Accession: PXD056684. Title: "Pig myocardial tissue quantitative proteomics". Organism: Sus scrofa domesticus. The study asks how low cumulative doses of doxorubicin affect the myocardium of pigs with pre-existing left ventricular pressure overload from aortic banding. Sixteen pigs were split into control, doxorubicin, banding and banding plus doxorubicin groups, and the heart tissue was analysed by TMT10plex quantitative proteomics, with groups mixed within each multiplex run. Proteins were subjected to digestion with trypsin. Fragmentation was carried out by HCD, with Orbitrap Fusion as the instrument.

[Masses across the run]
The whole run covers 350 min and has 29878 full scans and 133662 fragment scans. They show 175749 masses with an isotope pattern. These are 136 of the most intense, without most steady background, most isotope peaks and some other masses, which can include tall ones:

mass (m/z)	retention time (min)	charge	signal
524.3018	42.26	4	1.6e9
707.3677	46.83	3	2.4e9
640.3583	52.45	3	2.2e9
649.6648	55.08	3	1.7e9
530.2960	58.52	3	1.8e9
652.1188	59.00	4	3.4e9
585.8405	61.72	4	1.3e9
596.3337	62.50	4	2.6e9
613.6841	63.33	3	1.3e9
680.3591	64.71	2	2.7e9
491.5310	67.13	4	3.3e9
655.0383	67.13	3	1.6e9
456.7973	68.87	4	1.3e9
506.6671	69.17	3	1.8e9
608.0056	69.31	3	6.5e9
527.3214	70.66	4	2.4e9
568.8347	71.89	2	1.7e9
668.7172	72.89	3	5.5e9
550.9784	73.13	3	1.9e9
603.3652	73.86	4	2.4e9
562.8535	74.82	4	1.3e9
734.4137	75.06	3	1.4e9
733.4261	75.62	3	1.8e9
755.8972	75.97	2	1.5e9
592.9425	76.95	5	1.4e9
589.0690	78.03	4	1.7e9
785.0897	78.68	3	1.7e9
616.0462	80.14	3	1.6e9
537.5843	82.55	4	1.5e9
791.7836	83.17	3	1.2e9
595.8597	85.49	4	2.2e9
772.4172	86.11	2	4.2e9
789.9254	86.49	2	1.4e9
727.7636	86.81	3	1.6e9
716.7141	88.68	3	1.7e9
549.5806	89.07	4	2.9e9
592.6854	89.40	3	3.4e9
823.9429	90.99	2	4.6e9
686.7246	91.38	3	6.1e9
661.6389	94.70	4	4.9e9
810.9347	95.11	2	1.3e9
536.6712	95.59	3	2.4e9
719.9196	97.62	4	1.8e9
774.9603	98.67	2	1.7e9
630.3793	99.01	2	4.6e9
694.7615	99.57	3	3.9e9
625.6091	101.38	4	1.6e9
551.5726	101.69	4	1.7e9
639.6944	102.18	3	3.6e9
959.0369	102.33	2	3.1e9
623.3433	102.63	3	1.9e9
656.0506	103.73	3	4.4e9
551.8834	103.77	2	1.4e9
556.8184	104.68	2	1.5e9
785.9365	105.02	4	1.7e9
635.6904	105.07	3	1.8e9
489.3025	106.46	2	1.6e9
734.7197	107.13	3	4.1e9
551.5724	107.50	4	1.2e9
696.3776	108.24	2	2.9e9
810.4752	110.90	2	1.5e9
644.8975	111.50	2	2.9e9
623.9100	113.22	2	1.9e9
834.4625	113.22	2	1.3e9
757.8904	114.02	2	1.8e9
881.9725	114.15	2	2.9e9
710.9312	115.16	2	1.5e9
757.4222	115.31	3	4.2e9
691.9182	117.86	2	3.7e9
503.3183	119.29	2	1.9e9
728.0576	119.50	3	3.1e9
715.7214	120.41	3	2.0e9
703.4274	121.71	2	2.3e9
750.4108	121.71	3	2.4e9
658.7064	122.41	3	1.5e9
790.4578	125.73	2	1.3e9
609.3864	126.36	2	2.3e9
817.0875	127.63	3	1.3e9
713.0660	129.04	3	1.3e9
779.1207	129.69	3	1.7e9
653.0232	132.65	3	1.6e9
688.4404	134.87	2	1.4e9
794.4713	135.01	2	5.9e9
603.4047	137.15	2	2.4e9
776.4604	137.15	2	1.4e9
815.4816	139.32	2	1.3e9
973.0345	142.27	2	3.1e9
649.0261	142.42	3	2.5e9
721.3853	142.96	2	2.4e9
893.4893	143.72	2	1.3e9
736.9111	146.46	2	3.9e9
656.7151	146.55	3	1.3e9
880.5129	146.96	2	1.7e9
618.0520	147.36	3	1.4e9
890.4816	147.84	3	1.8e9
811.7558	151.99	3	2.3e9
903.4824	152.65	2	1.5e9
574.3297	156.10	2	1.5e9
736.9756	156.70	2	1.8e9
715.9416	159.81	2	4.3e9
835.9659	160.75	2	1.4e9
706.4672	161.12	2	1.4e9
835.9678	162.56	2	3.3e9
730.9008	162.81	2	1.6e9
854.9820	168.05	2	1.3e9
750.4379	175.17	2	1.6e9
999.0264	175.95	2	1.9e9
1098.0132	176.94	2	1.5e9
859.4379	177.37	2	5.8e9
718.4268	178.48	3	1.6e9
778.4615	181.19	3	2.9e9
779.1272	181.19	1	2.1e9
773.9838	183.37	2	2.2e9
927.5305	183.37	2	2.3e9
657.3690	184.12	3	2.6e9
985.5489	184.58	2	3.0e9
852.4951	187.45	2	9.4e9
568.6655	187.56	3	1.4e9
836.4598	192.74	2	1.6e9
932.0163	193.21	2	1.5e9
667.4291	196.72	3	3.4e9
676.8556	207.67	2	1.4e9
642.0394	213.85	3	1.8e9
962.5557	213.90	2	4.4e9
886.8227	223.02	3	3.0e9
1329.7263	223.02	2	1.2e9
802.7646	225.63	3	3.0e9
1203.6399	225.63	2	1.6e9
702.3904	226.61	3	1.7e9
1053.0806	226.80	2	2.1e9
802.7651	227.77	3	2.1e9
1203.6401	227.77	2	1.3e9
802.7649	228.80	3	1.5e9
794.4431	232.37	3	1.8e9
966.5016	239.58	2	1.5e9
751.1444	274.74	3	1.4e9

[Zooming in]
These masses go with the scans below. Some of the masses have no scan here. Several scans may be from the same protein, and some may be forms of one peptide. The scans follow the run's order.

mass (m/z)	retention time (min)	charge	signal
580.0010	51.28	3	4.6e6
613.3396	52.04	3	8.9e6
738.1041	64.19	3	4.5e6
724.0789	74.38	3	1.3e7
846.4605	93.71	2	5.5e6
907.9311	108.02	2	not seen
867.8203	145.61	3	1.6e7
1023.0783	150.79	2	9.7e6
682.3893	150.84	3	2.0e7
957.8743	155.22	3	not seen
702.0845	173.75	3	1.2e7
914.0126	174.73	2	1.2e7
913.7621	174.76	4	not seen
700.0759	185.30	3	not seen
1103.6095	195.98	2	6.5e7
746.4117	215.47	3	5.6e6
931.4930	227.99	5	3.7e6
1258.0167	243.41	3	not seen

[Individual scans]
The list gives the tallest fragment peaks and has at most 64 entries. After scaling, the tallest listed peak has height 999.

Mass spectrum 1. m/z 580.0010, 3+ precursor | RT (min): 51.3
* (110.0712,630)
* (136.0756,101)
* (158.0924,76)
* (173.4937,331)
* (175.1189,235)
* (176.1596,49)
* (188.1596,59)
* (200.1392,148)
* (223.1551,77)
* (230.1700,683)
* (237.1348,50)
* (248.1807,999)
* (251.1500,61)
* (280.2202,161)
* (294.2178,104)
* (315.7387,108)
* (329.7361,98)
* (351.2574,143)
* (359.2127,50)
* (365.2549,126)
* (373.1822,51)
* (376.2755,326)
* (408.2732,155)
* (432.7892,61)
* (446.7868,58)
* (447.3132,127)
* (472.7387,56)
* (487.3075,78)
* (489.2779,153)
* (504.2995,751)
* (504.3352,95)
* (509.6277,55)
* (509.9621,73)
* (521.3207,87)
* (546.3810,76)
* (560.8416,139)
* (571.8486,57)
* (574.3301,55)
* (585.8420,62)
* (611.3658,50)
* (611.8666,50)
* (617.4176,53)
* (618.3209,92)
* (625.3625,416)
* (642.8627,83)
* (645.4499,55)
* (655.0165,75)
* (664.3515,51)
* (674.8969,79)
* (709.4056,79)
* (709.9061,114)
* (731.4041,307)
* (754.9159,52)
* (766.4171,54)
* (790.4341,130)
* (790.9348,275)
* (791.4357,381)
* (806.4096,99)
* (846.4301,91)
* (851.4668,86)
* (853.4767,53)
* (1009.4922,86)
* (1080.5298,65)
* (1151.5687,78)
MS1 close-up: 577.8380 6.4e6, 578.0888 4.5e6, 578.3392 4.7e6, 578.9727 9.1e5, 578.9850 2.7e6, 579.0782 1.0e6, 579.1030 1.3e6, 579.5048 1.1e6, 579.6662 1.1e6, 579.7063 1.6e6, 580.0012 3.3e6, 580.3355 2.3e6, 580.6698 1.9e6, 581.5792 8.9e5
Possible identities:
- [+229.1629]-K[+229.1629]AAYDIEVNTR (prob. 99%)
Protein: Flotillin-1 (FLOT1, Q767L6)
Assigned peaks: imm Y (136.08); y1-NH3 (158.09); y1 (175.12); tag ion (230.17); b1(2+) (294.22); b2(2+) (329.74); b3(2+) (365.25); y3-NH3 (373.18); b4(2+) (446.79); y4 (489.28); b5(2+) (504.30); b6(2+) (560.84); prec-NH3(3+) (574.33); y5 (618.32); b7(2+) (625.36); b8(2+) (674.90); y6 (731.40); y7 (846.43); y8 (1009.49); y9 (1080.53); y10 (1151.57)

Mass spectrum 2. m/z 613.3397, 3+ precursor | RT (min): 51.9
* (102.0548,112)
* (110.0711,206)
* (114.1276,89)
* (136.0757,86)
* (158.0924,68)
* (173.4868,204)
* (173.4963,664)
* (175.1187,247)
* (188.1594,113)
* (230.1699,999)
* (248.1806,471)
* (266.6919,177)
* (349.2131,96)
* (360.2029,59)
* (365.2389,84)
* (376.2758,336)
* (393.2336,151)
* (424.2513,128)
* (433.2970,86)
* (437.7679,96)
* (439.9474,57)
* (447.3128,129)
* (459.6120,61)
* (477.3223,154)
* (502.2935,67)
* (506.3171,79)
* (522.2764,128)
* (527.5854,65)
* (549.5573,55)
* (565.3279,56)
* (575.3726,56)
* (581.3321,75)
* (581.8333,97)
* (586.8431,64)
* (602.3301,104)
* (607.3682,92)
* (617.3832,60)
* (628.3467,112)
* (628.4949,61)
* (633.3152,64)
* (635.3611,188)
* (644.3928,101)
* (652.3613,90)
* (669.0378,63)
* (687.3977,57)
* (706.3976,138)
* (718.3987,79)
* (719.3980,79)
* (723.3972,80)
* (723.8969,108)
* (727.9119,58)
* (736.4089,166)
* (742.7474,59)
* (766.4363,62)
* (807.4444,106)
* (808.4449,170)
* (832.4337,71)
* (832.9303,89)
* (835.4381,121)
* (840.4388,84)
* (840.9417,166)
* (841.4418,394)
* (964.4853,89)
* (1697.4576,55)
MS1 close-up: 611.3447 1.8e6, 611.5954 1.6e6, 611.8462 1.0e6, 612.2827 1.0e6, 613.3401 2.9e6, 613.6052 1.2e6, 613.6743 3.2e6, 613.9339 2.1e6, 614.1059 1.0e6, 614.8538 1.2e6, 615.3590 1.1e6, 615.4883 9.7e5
Possible identities:
- [+229.1629]-YLEAEENVEK[+229.1629]R (prob. 99%)
Protein: Nestin (NES, I3LNY6)
Assigned peaks: imm E (102.05); imm Y (136.08); y1-NH3 (158.09); y1 (175.12); tag ion (230.17); y2(2+) (266.69); a1 (365.24); b1 (393.23); y5(2+) (437.77); y6(2+) (502.29); b2 (506.32); y8(2+) (602.33); a3 (607.37); b3 (635.36); y3-NH3 (644.39); b4 (706.40); y10(2+) (723.40); y10(2+) M+1 (723.90); a5 (807.44); b5 (835.44); b6 (964.49)

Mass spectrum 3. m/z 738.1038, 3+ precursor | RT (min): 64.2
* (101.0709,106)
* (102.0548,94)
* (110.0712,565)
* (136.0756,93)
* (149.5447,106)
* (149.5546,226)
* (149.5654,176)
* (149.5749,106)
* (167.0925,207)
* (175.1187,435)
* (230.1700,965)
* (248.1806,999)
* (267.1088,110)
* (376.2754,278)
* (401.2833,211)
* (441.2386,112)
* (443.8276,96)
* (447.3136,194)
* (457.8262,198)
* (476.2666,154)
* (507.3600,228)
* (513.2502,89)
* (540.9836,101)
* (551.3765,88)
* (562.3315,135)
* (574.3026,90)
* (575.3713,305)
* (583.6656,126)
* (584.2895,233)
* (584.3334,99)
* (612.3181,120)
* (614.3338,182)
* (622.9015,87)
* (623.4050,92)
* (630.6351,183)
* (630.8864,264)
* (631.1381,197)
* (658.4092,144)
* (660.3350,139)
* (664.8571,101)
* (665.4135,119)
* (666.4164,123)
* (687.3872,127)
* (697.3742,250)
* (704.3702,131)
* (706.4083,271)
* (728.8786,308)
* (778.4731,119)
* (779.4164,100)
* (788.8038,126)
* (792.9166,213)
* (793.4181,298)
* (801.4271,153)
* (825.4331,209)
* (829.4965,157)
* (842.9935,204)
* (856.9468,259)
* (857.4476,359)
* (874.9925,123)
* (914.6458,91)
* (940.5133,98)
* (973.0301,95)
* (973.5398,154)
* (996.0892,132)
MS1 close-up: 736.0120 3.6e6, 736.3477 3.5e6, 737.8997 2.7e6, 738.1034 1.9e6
Possible identities:
- [+229.1629]-K[+229.1629]ITLVSSGSGTM[+15.9949]GAAK[+229.1629] via the M+1 peak (prob. 99%)
Protein: Flotillin-1 (FLOT1, Q767L6)
Assigned peaks: tag ion (230.17); y1 (376.28); b3(2+) (401.28); y2 (447.31); b4(2+) (457.83); b5(2+) (507.36); y4 (575.37); b8(2+) (622.90); b8(2+) M+1 (623.41); y5-CH4SO (658.41); b9(2+) (666.42); b4 (914.65)

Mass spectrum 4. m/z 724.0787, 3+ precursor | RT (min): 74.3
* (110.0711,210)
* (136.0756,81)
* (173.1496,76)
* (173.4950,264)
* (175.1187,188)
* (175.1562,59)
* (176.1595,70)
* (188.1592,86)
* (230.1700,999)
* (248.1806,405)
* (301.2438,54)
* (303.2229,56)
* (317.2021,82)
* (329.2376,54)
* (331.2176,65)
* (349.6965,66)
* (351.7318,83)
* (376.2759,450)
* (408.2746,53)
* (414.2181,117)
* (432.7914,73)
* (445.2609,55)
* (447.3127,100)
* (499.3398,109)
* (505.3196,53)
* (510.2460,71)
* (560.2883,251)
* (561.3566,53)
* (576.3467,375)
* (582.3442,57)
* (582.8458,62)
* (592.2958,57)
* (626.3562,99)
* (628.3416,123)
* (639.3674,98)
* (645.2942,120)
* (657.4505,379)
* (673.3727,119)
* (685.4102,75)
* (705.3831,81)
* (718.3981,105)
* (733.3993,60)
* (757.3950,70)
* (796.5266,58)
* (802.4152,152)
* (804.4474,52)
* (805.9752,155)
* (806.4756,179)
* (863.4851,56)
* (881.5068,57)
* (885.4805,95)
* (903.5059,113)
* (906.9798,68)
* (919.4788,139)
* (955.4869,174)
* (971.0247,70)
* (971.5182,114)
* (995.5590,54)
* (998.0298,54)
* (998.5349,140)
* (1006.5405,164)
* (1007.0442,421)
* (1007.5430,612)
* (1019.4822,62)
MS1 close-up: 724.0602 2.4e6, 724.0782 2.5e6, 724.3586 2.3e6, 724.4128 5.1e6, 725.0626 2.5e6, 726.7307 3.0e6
Possible identities:
- [+229.1629]-SQDIENQEALRPLAK[+229.1629] (prob. 99%)
Protein: Nestin (NES, I3LNY6)
Assigned peaks: tag ion (230.17); b1 (317.20); y1 (376.28); b2 (445.26); y2 (447.31); y7(2+) (499.34); b3 (560.29); y4 (657.45); b4 (673.37); prec-NH3(3+) (718.40); b11(2+) (757.40); y5-NH3 (796.53); b5 (802.42); y12(2+) (805.98); y12(2+) M+1 (806.48); y13(2+) (863.49)

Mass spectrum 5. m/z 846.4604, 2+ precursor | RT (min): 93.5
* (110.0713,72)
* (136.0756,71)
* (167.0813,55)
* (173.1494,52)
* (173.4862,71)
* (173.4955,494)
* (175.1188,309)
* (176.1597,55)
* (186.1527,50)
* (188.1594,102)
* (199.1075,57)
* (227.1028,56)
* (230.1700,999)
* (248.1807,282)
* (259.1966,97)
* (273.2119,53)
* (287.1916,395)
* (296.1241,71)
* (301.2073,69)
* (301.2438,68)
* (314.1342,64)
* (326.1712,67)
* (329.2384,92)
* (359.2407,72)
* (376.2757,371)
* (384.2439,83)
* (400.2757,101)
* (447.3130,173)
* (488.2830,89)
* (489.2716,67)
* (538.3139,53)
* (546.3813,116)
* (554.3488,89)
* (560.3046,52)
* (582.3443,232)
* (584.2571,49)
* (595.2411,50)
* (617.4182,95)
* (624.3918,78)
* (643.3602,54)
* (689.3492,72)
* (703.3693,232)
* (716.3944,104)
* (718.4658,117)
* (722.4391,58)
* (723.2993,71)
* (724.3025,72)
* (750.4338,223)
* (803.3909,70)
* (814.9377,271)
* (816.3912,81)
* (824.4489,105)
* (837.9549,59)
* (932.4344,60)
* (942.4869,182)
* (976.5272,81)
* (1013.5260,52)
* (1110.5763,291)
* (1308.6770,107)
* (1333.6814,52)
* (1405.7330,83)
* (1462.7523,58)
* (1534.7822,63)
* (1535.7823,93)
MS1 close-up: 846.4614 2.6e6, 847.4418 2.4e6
Possible identities:
- [+229.1629]-GPPTPAPEVEELAR (prob. 99%)
Protein: Nestin (NES, I3LNY6)
Assigned peaks: y1 (175.12); tag ion (230.17); a1 (259.20); b1 (287.19); internal PEV (326.17); y3 (359.24); b2 (384.24); y4 (488.28); a4 (554.35); b4 (582.34); internal PEVEE (584.26); y13(2+) (703.37); y6 (716.39); a6 (722.44); b6 (750.43); prec-NH3(2+) (837.95); y8 (942.49); b8 (976.53); y9 (1013.53); y10 (1110.58); y12 (1308.68); b11 (1333.68); y13 (1405.73)

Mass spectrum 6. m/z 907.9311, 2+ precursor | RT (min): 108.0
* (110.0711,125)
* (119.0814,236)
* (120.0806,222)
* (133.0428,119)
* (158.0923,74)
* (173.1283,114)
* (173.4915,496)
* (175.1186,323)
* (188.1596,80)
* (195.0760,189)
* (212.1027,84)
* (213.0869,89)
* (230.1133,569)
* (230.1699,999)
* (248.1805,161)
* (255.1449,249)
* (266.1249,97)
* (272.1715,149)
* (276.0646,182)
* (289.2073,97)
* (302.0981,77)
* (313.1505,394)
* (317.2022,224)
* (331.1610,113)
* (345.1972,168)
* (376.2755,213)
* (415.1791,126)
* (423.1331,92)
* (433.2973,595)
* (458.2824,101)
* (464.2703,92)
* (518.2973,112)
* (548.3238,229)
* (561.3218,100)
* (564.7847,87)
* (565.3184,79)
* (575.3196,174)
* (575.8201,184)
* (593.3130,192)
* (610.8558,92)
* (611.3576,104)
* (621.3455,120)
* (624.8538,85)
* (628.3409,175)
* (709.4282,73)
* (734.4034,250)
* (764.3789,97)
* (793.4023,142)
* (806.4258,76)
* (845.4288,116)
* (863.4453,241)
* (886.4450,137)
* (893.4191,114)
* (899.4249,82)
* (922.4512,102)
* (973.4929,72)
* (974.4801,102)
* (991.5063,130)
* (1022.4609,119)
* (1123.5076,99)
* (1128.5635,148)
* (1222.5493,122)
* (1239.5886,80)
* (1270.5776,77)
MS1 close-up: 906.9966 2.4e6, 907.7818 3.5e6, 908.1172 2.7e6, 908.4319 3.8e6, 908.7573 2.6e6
Possible identities:
- [+229.1629]-SFEGNEETFLC[+57.0215]PR (prob. 99%)
Protein: Nestin (NES, I3LNY6)
Assigned peaks: imm F (120.08); imm C(cam) (133.04); y1-NH3 (158.09); y1 (175.12); tag ion (230.17); y2-NH3 (255.14); y2 (272.17); a1 (289.21); b1 (317.20); y3-NH3 (415.18); b2 (464.27); a3 (565.32); b3 (593.31); b5 (764.38); y6 (793.40); b6 (893.42); prec-NH3(2+) (899.42); y7 (922.45); b7 (1022.46); b8 (1123.51); y10 (1222.55); b9 (1270.58)

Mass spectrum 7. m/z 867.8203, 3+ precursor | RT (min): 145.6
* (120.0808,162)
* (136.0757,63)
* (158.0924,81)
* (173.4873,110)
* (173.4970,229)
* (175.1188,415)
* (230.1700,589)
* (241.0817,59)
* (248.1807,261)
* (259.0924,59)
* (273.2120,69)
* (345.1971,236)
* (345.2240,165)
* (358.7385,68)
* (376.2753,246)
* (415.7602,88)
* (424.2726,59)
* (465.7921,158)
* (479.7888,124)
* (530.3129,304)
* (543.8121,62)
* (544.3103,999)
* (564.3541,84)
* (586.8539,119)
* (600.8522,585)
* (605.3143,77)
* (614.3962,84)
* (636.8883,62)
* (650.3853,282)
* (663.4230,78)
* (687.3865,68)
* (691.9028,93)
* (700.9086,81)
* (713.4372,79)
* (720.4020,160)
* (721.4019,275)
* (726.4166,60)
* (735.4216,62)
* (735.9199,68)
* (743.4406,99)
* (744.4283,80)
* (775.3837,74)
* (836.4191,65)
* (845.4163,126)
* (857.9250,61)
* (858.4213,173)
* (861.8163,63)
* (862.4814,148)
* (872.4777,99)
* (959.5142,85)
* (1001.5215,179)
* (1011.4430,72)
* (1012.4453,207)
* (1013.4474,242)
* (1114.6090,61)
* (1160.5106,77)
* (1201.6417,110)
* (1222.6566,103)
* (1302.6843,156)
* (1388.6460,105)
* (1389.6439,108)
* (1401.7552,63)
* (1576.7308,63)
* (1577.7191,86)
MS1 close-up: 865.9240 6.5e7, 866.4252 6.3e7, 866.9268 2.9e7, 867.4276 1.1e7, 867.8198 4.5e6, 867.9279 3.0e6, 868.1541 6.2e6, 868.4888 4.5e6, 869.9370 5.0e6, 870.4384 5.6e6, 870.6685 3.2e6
Possible identities:
- [+229.1629]-K[+229.1629]ENQELVTSLEEENLLVR (prob. 99%)
Protein: Nestin (NES, I3LNY6)
Assigned peaks: y1-NH3 (158.09); y1 (175.12); tag ion (230.17); internal EE-H2O (241.08); internal EE (259.09); b2(2+) (358.74); b3(2+) (415.76); b4(2+) (479.79); b5(2+) (544.31); b6(2+) (600.85); y5 (614.40); b7(2+) (650.39); b8-H2O(2+) (691.90); b8(2+) (700.91); y6-NH3 (726.42); b9-H2O(2+) (735.42); b9-NH3(2+) (735.92); y6 (743.44); b9(2+) (744.43); prec-H2O(3+) (861.82); y7 (872.48); y8 (1001.52); y9 (1114.61); y10 (1201.64); y11 (1302.68); y12 (1401.76)

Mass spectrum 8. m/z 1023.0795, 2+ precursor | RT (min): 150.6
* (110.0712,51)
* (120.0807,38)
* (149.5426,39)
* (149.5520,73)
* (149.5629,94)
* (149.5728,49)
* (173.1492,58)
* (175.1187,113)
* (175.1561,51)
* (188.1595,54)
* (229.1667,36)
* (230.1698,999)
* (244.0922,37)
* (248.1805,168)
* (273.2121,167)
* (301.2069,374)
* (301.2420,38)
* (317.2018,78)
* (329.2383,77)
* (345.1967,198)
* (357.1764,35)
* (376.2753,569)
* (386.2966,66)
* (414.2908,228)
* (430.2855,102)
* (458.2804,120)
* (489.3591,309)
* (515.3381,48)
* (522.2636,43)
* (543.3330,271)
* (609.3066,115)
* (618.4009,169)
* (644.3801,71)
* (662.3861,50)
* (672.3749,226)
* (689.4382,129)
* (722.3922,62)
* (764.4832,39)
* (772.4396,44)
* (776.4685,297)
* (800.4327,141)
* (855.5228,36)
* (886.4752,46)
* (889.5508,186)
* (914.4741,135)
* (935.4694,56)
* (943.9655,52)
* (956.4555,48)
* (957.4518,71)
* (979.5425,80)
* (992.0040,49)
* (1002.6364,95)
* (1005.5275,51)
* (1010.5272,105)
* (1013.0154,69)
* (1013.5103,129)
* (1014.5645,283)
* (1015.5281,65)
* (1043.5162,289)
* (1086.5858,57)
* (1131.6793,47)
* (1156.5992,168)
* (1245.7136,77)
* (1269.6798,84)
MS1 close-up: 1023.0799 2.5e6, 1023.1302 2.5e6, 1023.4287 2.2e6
Possible identities:
- [+229.1629]-ALEEQNELLSAELK[+229.1629] (prob. 99%)
Protein: Nestin (NES, I3LNY6)
Assigned peaks: tag ion (230.17); internal NE (244.09); a1 (273.21); b1 (301.21); internal NEL (357.18); y1 (376.28); a2 (386.30); b2 (414.29); y2 (489.36); a3 (515.34); b3 (543.33); y3 (618.40); a4 (644.38); b4 (672.37); y4 (689.44); a5 (772.44); y5 (776.47); b5 (800.43); a6 (886.48); y6 (889.55); b6 (914.47); y7 (1002.64); prec-NH3(2+) (1014.56); a7 (1015.53); b7 (1043.52); y8 (1131.68); b8 (1156.60); y9 (1245.71); b9 (1269.68)

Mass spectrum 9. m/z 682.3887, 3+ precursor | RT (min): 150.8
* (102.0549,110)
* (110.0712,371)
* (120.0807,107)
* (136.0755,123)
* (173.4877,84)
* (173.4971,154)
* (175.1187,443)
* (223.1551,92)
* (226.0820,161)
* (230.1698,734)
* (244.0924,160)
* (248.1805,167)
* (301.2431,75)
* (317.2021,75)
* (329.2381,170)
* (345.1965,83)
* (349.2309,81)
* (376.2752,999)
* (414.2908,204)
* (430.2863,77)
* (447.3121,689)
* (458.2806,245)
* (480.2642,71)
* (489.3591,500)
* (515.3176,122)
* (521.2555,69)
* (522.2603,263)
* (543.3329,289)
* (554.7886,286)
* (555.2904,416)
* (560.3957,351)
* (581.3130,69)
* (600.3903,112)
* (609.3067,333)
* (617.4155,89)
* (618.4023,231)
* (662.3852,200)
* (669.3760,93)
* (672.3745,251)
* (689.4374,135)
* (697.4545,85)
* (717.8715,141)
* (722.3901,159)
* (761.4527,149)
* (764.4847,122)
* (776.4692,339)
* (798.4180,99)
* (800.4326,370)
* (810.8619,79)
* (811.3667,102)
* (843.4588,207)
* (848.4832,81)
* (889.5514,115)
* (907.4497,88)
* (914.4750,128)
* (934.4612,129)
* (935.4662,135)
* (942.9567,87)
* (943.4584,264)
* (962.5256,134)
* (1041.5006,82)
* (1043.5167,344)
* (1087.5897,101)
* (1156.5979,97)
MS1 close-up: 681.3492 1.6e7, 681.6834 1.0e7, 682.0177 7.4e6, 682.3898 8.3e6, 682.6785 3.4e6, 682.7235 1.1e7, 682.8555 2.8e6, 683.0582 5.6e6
Same neutral mass as scan 8, in a different charge state and at about the same time. The peaks in common include that scan's b7, b8, y1, y2, y3, y4, y5 and y6.
Possible identities:
- [+229.1629]-ALEEQNELLSAELK[+229.1629] (prob. 99%)
Protein: Nestin (NES, I3LNY6)
Assigned peaks: imm E (102.05); tag ion (230.17); y1 (376.28); b2 (414.29); y2 (489.36); b3 (543.33); y3-H2O (600.39); y3 (618.40); b4 (672.37); y4 (689.44); y5 (776.47); b5 (800.43); y6 (889.55); b6 (914.48); b7 (1043.52); b8 (1156.60)

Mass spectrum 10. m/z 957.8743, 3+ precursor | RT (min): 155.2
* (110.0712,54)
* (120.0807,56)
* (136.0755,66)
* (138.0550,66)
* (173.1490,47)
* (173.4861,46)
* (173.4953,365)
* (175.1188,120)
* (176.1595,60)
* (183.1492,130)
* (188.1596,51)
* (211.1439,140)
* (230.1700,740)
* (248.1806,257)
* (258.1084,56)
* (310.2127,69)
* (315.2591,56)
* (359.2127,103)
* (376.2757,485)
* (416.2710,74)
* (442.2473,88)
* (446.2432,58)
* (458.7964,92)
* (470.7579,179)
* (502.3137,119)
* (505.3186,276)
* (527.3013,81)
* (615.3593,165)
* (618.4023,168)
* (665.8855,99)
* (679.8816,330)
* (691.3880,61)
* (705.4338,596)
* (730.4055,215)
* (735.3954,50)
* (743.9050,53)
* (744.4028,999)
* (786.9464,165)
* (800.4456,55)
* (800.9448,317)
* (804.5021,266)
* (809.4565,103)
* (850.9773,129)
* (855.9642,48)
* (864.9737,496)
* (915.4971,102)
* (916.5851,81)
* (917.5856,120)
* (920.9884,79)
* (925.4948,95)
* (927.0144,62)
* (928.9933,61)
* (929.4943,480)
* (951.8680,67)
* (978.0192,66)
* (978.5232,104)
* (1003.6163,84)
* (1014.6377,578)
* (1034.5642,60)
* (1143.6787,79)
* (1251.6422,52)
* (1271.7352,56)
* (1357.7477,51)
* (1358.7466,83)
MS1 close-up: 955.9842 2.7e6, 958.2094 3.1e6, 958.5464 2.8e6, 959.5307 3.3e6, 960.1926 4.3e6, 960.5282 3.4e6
Possible identities:
- [+229.1629]-ESLK[+229.1629]SPEEEIQEPLVSLEK[+229.1629] (prob. 99%)
Protein: Nestin (NES, I3LNY6)
Assigned peaks: internal PL-CO (183.15); internal PL (211.14); tag ion (230.17); internal QE (258.11); internal PLV (310.21); b1 (359.21); y1 (376.28); b2 (446.24); b4(2+) (458.80); b5(2+) (502.31); y2 (505.32); b7(2+) (615.36); y3 (618.40); b8(2+) (679.88); y4 (705.43); b9-H2O(2+) (735.40); b9(2+) (744.40); b10(2+) (800.94); y5 (804.50); b11-H2O(2+) (855.96); b11(2+) (864.97); b4 (916.59); y6 (917.59); b12-NH3(2+) (920.99); b12(2+) (929.49); prec-H2O(3+) (951.87); b13(2+) (978.02); y15(2+) (978.52); b5 (1003.62); y7 (1014.64); b14(2+) (1034.56); y8 (1143.68); y9 (1271.74); b8 (1358.75)

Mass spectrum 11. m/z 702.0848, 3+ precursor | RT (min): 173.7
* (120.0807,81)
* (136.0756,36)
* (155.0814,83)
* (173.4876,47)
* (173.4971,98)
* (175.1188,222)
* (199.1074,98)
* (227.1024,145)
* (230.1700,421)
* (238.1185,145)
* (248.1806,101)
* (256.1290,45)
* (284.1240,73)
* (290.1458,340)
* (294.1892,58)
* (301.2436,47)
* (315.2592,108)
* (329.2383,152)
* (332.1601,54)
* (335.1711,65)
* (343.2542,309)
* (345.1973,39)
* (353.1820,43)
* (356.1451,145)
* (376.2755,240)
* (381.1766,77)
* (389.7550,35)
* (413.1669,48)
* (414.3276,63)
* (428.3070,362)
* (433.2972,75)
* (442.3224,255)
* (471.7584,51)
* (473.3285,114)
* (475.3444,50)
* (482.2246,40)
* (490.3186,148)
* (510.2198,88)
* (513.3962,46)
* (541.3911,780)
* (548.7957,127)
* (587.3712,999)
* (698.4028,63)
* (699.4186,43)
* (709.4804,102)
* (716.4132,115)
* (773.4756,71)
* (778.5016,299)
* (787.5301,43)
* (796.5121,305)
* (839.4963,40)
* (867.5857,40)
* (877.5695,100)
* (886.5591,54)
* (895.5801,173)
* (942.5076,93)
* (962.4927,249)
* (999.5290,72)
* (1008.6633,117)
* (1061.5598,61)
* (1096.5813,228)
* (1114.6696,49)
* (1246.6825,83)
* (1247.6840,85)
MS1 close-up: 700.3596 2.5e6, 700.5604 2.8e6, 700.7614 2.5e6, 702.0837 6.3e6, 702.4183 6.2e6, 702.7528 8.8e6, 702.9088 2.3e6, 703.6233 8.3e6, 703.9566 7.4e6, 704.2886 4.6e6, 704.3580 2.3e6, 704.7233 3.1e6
Possible identities:
- [+229.1629]-VVIPASVLPGPEEPGGK[+229.1629] (prob. 99%)
Protein: Nestin (NES, I3LNY6)
Assigned peaks: internal PG (155.08); internal PE-CO (199.11); internal PE (227.10); tag ion (230.17); internal PAS-H2O (238.12); internal PAS (256.13); internal GPE (284.12); y4(2+) (294.19); a1 (301.24); b1 (329.24); internal PEE (356.15); y1 (376.28); internal PGPE (381.18); internal GPEE (413.17); b2 (428.31); y2 (433.30); y7(2+) (471.76); y3 (490.32); internal PGPEE (510.22); a3 (513.40); b3 (541.39); y9(2+) (548.80); y4 (587.37); y5-H2O (698.40); b5 (709.48); y5 (716.41); b6-H2O (778.50); b6 (796.51); a7 (867.59); b7-H2O (877.57); b7 (895.58); y7 (942.51); y8 (999.53); b8 (1008.66); y9 (1096.58)
Probably co-isolated: [+229.1629]-LVPYALLDDR (2+, m/z 702.41): y1 (175.12); y2 (290.15); b2 (442.32); b5 (773.48); b6 (886.56); y8 (962.49); y9 (1061.56); b8 (1114.67)

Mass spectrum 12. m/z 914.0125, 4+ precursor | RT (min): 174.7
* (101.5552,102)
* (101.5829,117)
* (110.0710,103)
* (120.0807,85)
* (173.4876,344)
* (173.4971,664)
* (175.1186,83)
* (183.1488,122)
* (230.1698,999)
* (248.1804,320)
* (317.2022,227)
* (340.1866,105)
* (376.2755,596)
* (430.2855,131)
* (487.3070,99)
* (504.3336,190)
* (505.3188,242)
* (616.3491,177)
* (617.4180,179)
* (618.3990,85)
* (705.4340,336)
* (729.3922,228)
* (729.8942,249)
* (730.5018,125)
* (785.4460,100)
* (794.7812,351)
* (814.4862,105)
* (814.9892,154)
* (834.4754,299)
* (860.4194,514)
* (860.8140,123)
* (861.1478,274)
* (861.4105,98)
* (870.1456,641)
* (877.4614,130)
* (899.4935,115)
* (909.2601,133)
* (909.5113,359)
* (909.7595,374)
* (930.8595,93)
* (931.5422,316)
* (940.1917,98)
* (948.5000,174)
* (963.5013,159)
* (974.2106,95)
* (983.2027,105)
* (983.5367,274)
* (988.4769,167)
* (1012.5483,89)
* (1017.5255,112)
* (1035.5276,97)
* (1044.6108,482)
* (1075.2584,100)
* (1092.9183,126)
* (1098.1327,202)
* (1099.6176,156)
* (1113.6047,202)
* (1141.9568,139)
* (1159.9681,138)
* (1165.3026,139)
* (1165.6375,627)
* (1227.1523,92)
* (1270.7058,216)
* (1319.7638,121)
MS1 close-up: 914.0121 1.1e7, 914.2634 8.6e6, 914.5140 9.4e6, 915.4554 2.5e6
Possible identities:
- [+229.1629]-SLGEEDQVTLRPLEEVK[+229.1629]PEPLESLEK[+229.1629] via the M+1 peak (prob. 99%)
Protein: Nestin (NES, I3LNY6)
Assigned peaks: tag ion (230.17); b1 (317.20); internal PLE (340.19); y1 (376.28); b2 (430.29); b3 (487.31); y2 (505.32); b4 (616.35); y3 (618.40); y4 (705.43); b11(2+) (729.39); b11(2+) M+1 (729.89); b17(3+) (794.78); y10(2+) (814.49); y10(2+) M+1 (814.99); y5 (834.48); b6 (860.42); b19(3+) (870.15); prec-H2O(4+) (909.26); prec-NH3(4+) (909.51); prec-NH3(4+) M+1 (909.76); y20(3+) (931.54); b21(3+) (940.19); b15(2+) (963.50); b22(3+) (983.20); b22(3+) M+1 (983.54); b7 (988.48); y7 (1044.61); b25(3+) (1092.92); y15(2+) (1098.13); y9 (1270.71)

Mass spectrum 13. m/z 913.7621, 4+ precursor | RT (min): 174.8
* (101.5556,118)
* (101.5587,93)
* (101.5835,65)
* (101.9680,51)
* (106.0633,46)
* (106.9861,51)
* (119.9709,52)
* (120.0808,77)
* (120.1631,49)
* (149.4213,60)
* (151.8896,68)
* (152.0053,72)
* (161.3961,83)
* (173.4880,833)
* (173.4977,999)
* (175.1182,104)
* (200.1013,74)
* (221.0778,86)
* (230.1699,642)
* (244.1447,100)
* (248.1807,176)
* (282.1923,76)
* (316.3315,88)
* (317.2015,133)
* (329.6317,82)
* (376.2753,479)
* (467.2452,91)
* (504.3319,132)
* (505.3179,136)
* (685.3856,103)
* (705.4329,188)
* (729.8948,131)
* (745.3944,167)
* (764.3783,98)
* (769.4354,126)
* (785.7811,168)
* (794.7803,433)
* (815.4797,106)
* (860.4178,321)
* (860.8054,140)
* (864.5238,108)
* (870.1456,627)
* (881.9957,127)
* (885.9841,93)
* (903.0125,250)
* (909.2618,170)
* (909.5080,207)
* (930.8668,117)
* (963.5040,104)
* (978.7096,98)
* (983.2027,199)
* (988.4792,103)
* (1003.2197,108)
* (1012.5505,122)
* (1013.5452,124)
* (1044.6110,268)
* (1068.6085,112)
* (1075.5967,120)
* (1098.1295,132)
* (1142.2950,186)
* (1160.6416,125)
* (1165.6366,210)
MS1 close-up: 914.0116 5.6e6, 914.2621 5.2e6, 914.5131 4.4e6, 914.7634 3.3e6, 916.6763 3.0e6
Possible identities:
- [+229.1629]-SLGEEDQVTLRPLEEVK[+229.1629]PEPLESLEK[+229.1629] (prob. 90%)
Protein: Nestin (NES, I3LNY6)
Assigned peaks: tag ion (230.17); b1 (317.20); y1 (376.28); y2 (505.32); y4 (705.43); b5 (745.39); b17(3+) (794.78); b6 (860.42); b19(3+) (870.15); prec-H2O(4+) (909.26); prec-NH3(4+) (909.51); b15(2+) (963.50); b22(3+) (983.20); b7 (988.48); y7 (1044.61); y15(2+) (1098.13)

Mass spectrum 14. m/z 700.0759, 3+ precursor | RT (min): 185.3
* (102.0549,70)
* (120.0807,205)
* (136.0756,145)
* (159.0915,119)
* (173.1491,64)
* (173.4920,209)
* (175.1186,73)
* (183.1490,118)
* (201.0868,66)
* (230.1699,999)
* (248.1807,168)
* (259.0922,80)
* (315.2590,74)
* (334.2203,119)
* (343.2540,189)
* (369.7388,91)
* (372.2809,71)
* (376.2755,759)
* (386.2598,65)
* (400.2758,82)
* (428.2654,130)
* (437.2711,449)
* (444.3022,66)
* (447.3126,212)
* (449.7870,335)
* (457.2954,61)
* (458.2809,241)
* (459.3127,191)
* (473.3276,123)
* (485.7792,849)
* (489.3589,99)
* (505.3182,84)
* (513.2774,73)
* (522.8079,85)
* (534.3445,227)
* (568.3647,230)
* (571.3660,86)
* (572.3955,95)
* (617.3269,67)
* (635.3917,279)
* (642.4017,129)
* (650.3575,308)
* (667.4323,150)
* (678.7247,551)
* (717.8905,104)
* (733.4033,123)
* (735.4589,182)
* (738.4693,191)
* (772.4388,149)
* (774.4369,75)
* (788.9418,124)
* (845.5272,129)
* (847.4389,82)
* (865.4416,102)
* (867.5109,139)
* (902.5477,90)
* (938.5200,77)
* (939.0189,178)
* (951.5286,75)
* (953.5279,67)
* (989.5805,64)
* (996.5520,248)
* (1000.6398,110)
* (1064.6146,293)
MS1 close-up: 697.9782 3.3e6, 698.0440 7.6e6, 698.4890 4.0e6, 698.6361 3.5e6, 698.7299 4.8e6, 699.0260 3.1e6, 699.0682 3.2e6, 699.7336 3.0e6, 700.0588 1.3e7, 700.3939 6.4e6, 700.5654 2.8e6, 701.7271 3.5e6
Possible identities:
- [+229.1629]-LPQVAEEISGPLTSAK[+229.1629] (prob. 99%)
Protein: Flotillin-1 (FLOT1, Q767L6)
Assigned peaks: imm E (102.05); tag ion (230.17); a1 (315.26); b1 (343.25); y1 (376.28); y2 (447.31); y3 (534.34); b3 (568.36); y4 (635.39); b4 (667.43); b5 (738.47); y6 (845.53); b6 (867.51); y7 (902.55); y8 (989.58); b7 (996.55)

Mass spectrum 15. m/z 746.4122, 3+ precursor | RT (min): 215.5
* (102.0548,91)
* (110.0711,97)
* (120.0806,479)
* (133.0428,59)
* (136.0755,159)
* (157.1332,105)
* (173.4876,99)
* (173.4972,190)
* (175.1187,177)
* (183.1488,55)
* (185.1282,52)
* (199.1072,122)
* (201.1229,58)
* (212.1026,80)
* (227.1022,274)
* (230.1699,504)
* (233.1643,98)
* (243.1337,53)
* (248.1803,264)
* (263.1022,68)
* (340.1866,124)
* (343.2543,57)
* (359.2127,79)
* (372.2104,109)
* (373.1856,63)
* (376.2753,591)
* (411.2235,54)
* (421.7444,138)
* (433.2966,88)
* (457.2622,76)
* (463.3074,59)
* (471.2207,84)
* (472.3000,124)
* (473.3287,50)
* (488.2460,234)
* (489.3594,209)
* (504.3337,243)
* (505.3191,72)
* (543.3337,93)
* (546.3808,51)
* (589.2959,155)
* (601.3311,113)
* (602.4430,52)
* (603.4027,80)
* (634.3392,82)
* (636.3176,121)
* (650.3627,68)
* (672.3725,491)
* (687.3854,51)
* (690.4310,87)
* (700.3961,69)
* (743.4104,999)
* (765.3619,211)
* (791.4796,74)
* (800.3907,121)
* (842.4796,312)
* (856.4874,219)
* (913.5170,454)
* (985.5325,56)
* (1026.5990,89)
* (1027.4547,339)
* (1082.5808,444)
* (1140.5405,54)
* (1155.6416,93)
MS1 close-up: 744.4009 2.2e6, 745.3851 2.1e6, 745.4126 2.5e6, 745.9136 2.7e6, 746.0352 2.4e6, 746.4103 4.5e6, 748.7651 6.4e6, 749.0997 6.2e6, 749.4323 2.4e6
Possible identities:
- [+229.1629]-ELAEAVALEPELAALPSER (prob. 99%)
Protein: Nestin (NES, I3LNY6)
Assigned peaks: imm E (102.05); internal LA-CO (157.13); y1 (175.12); internal LA (185.13); internal EP-CO (199.11); internal EP (227.10); tag ion (230.17); internal LE (243.13); internal LEP (340.19); b1 (359.21); y7(2+) (372.21); y3-H2O (373.19); internal ALEP (411.22); y4-NH3 (471.22); b2 (472.30); y4 (488.25); b3 (543.33); y5 (601.33); b4 (672.37); b5 (743.41); b6 (842.48); y8 (856.49); b7 (913.52); y9 (985.53); b8 (1026.60); y10 (1082.58); b9 (1155.64)
Probably co-isolated: [+229.1629]-DAGYEFDIC[+57.0215]FTSVQK[+229.1629] (3+, m/z 746.71): y1 (376.28); y2 (504.33); y3 (603.40); b4 (636.32); y4 (690.43); b5 (765.36); y5 (791.48); b7 (1027.45); b8 (1140.54)

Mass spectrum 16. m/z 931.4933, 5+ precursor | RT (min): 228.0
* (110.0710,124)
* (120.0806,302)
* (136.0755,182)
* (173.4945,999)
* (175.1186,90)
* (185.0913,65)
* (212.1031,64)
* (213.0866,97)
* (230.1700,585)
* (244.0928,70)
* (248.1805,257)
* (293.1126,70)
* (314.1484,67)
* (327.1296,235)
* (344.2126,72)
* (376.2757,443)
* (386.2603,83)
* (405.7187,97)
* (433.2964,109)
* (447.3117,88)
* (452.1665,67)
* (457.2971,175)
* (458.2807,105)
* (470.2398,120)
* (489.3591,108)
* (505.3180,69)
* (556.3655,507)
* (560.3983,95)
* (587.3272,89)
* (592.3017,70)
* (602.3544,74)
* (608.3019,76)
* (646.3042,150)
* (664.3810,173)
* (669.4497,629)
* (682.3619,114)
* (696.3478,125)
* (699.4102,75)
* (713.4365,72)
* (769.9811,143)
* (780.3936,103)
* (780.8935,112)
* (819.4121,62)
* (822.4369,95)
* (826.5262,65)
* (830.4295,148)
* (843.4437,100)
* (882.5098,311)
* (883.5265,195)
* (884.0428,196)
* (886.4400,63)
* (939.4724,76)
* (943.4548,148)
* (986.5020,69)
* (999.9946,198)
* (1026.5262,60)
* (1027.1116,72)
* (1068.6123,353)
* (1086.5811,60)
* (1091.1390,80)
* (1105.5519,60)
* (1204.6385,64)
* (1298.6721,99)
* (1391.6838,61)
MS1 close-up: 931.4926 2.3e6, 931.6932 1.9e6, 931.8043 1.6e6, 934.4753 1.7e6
Possible identities:
- [+229.1629]-IDSHQEPFAHPAPDNIPDNFEDAVNILK[+229.1629]PSAIIGVAGAGR via the M+2 peak (prob. 80%)
- [+229.1629]-IDSHQEPFAHPAPDNIPDNFEDAVN[+0.9840]ILK[+229.1629]PSAIIGVAGAGR via the M+1 peak (prob. 10%)
A deamidated peptide is hard to tell from a heavier isotope of the unmodified one.
Protein: Malic enzyme (A0A8D1Z6X9)
Assigned peaks (top candidate): imm H (110.07); imm F (120.08); y1 (175.12); tag ion (230.17); internal PDN (327.13); b5(2+) (405.72); b2 (458.28); b6(2+) (470.24); y7 (587.33); b8(2+) (592.30); internal PAPDNI (608.30); b10(2+) (696.35); y13(2+) (713.44); y14(2+) (769.98); b12(2+) (780.39); b12(2+) M+1 (780.89); y15(2+) (826.53); b14(2+) (886.44); b6 (939.47); b15(2+) (943.45); b16(2+) (999.99); y12 (1068.61); b10 (1391.68)

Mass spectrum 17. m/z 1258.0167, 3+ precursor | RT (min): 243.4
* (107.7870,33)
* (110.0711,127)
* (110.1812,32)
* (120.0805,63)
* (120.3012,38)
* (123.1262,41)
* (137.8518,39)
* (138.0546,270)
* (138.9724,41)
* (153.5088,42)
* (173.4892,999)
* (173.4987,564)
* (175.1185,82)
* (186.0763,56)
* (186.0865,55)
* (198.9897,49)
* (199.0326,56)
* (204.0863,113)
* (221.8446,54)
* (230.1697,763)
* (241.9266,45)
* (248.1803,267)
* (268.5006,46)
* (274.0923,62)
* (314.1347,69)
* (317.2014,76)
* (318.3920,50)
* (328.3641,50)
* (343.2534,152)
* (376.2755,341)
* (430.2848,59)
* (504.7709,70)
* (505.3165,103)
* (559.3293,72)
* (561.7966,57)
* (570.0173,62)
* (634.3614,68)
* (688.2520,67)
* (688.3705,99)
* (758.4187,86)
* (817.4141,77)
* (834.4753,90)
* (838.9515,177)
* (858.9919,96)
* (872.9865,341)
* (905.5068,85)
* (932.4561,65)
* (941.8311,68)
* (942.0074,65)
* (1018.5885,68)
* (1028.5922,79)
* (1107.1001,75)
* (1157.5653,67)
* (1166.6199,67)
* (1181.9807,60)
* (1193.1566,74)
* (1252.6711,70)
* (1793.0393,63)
Possible identities:
- [+229.1629]-SLEEENLETLK[+229.1629]PLEEGNQELLASLEEK[+229.1629] (prob. 99%)
Protein: Nestin (NES, I3LNY6)
Assigned peaks: tag ion (230.17); b1 (317.20); y1 (376.28); b2 (430.28); y2 (505.32); b3 (559.33); y3 (634.36); b4 (688.37); b5 (817.41); y5 (834.48); b11(2+) (872.99); y6 (905.51); y7 (1018.59); b15(2+) (1107.10); y17(2+) (1193.16)

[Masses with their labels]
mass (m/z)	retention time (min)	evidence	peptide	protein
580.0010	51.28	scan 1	[+229.1629]-K[+229.1629]AAYDIEVNTR	FLOT1
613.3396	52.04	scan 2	[+229.1629]-YLEAEENVEK[+229.1629]R	NES
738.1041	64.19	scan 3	[+229.1629]-K[+229.1629]ITLVSSGSGTM[+15.9949]GAAK[+229.1629] via the M+1 peak	FLOT1
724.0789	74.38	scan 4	[+229.1629]-SQDIENQEALRPLAK[+229.1629]	NES
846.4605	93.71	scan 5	[+229.1629]-GPPTPAPEVEELAR	NES
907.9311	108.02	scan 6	[+229.1629]-SFEGNEETFLC[+57.0215]PR	NES
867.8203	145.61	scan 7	[+229.1629]-K[+229.1629]ENQELVTSLEEENLLVR	NES
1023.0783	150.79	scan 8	[+229.1629]-ALEEQNELLSAELK[+229.1629]	NES
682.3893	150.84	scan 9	[+229.1629]-ALEEQNELLSAELK[+229.1629]	NES
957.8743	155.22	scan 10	[+229.1629]-ESLK[+229.1629]SPEEEIQEPLVSLEK[+229.1629]	NES
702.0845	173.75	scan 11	[+229.1629]-VVIPASVLPGPEEPGGK[+229.1629]	NES
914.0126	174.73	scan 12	[+229.1629]-SLGEEDQVTLRPLEEVK[+229.1629]PEPLESLEK[+229.1629] via the M+1 peak	NES
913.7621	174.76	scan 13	[+229.1629]-SLGEEDQVTLRPLEEVK[+229.1629]PEPLESLEK[+229.1629]	NES
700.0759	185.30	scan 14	[+229.1629]-LPQVAEEISGPLTSAK[+229.1629]	FLOT1
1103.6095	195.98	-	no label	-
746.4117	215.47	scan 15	[+229.1629]-ELAEAVALEPELAALPSER	NES
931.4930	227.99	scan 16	[+229.1629]-IDSHQEPFAHPAPDNIPDNFEDAVNILK[+229.1629]PSAIIGVAGAGR via the M+2 peak (uncertain)	Malic enzyme (A0A8D1Z6X9)
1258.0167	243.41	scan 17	[+229.1629]-SLEEENLETLK[+229.1629]PLEEGNQELLASLEEK[+229.1629]	NES

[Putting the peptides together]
- Scans 1, 3 and 14: 3 peptides of Flotillin-1 (FLOT1, Q767L6). These scans cover residues 220-230 and 361-392 of its 427 residues.
- Scans 2, 4, 5, 6, 7, 8, 9, 10, 11, 12, 13, 15 and 17: 11 peptides of Nestin (NES, I3LNY6). These scans cover residues 150-163, 289-302, 556-572, 667-685, 704-730, 770-800, 819-833, 926-951, 1056-1066 and 1283-1301 of its 1764 residues.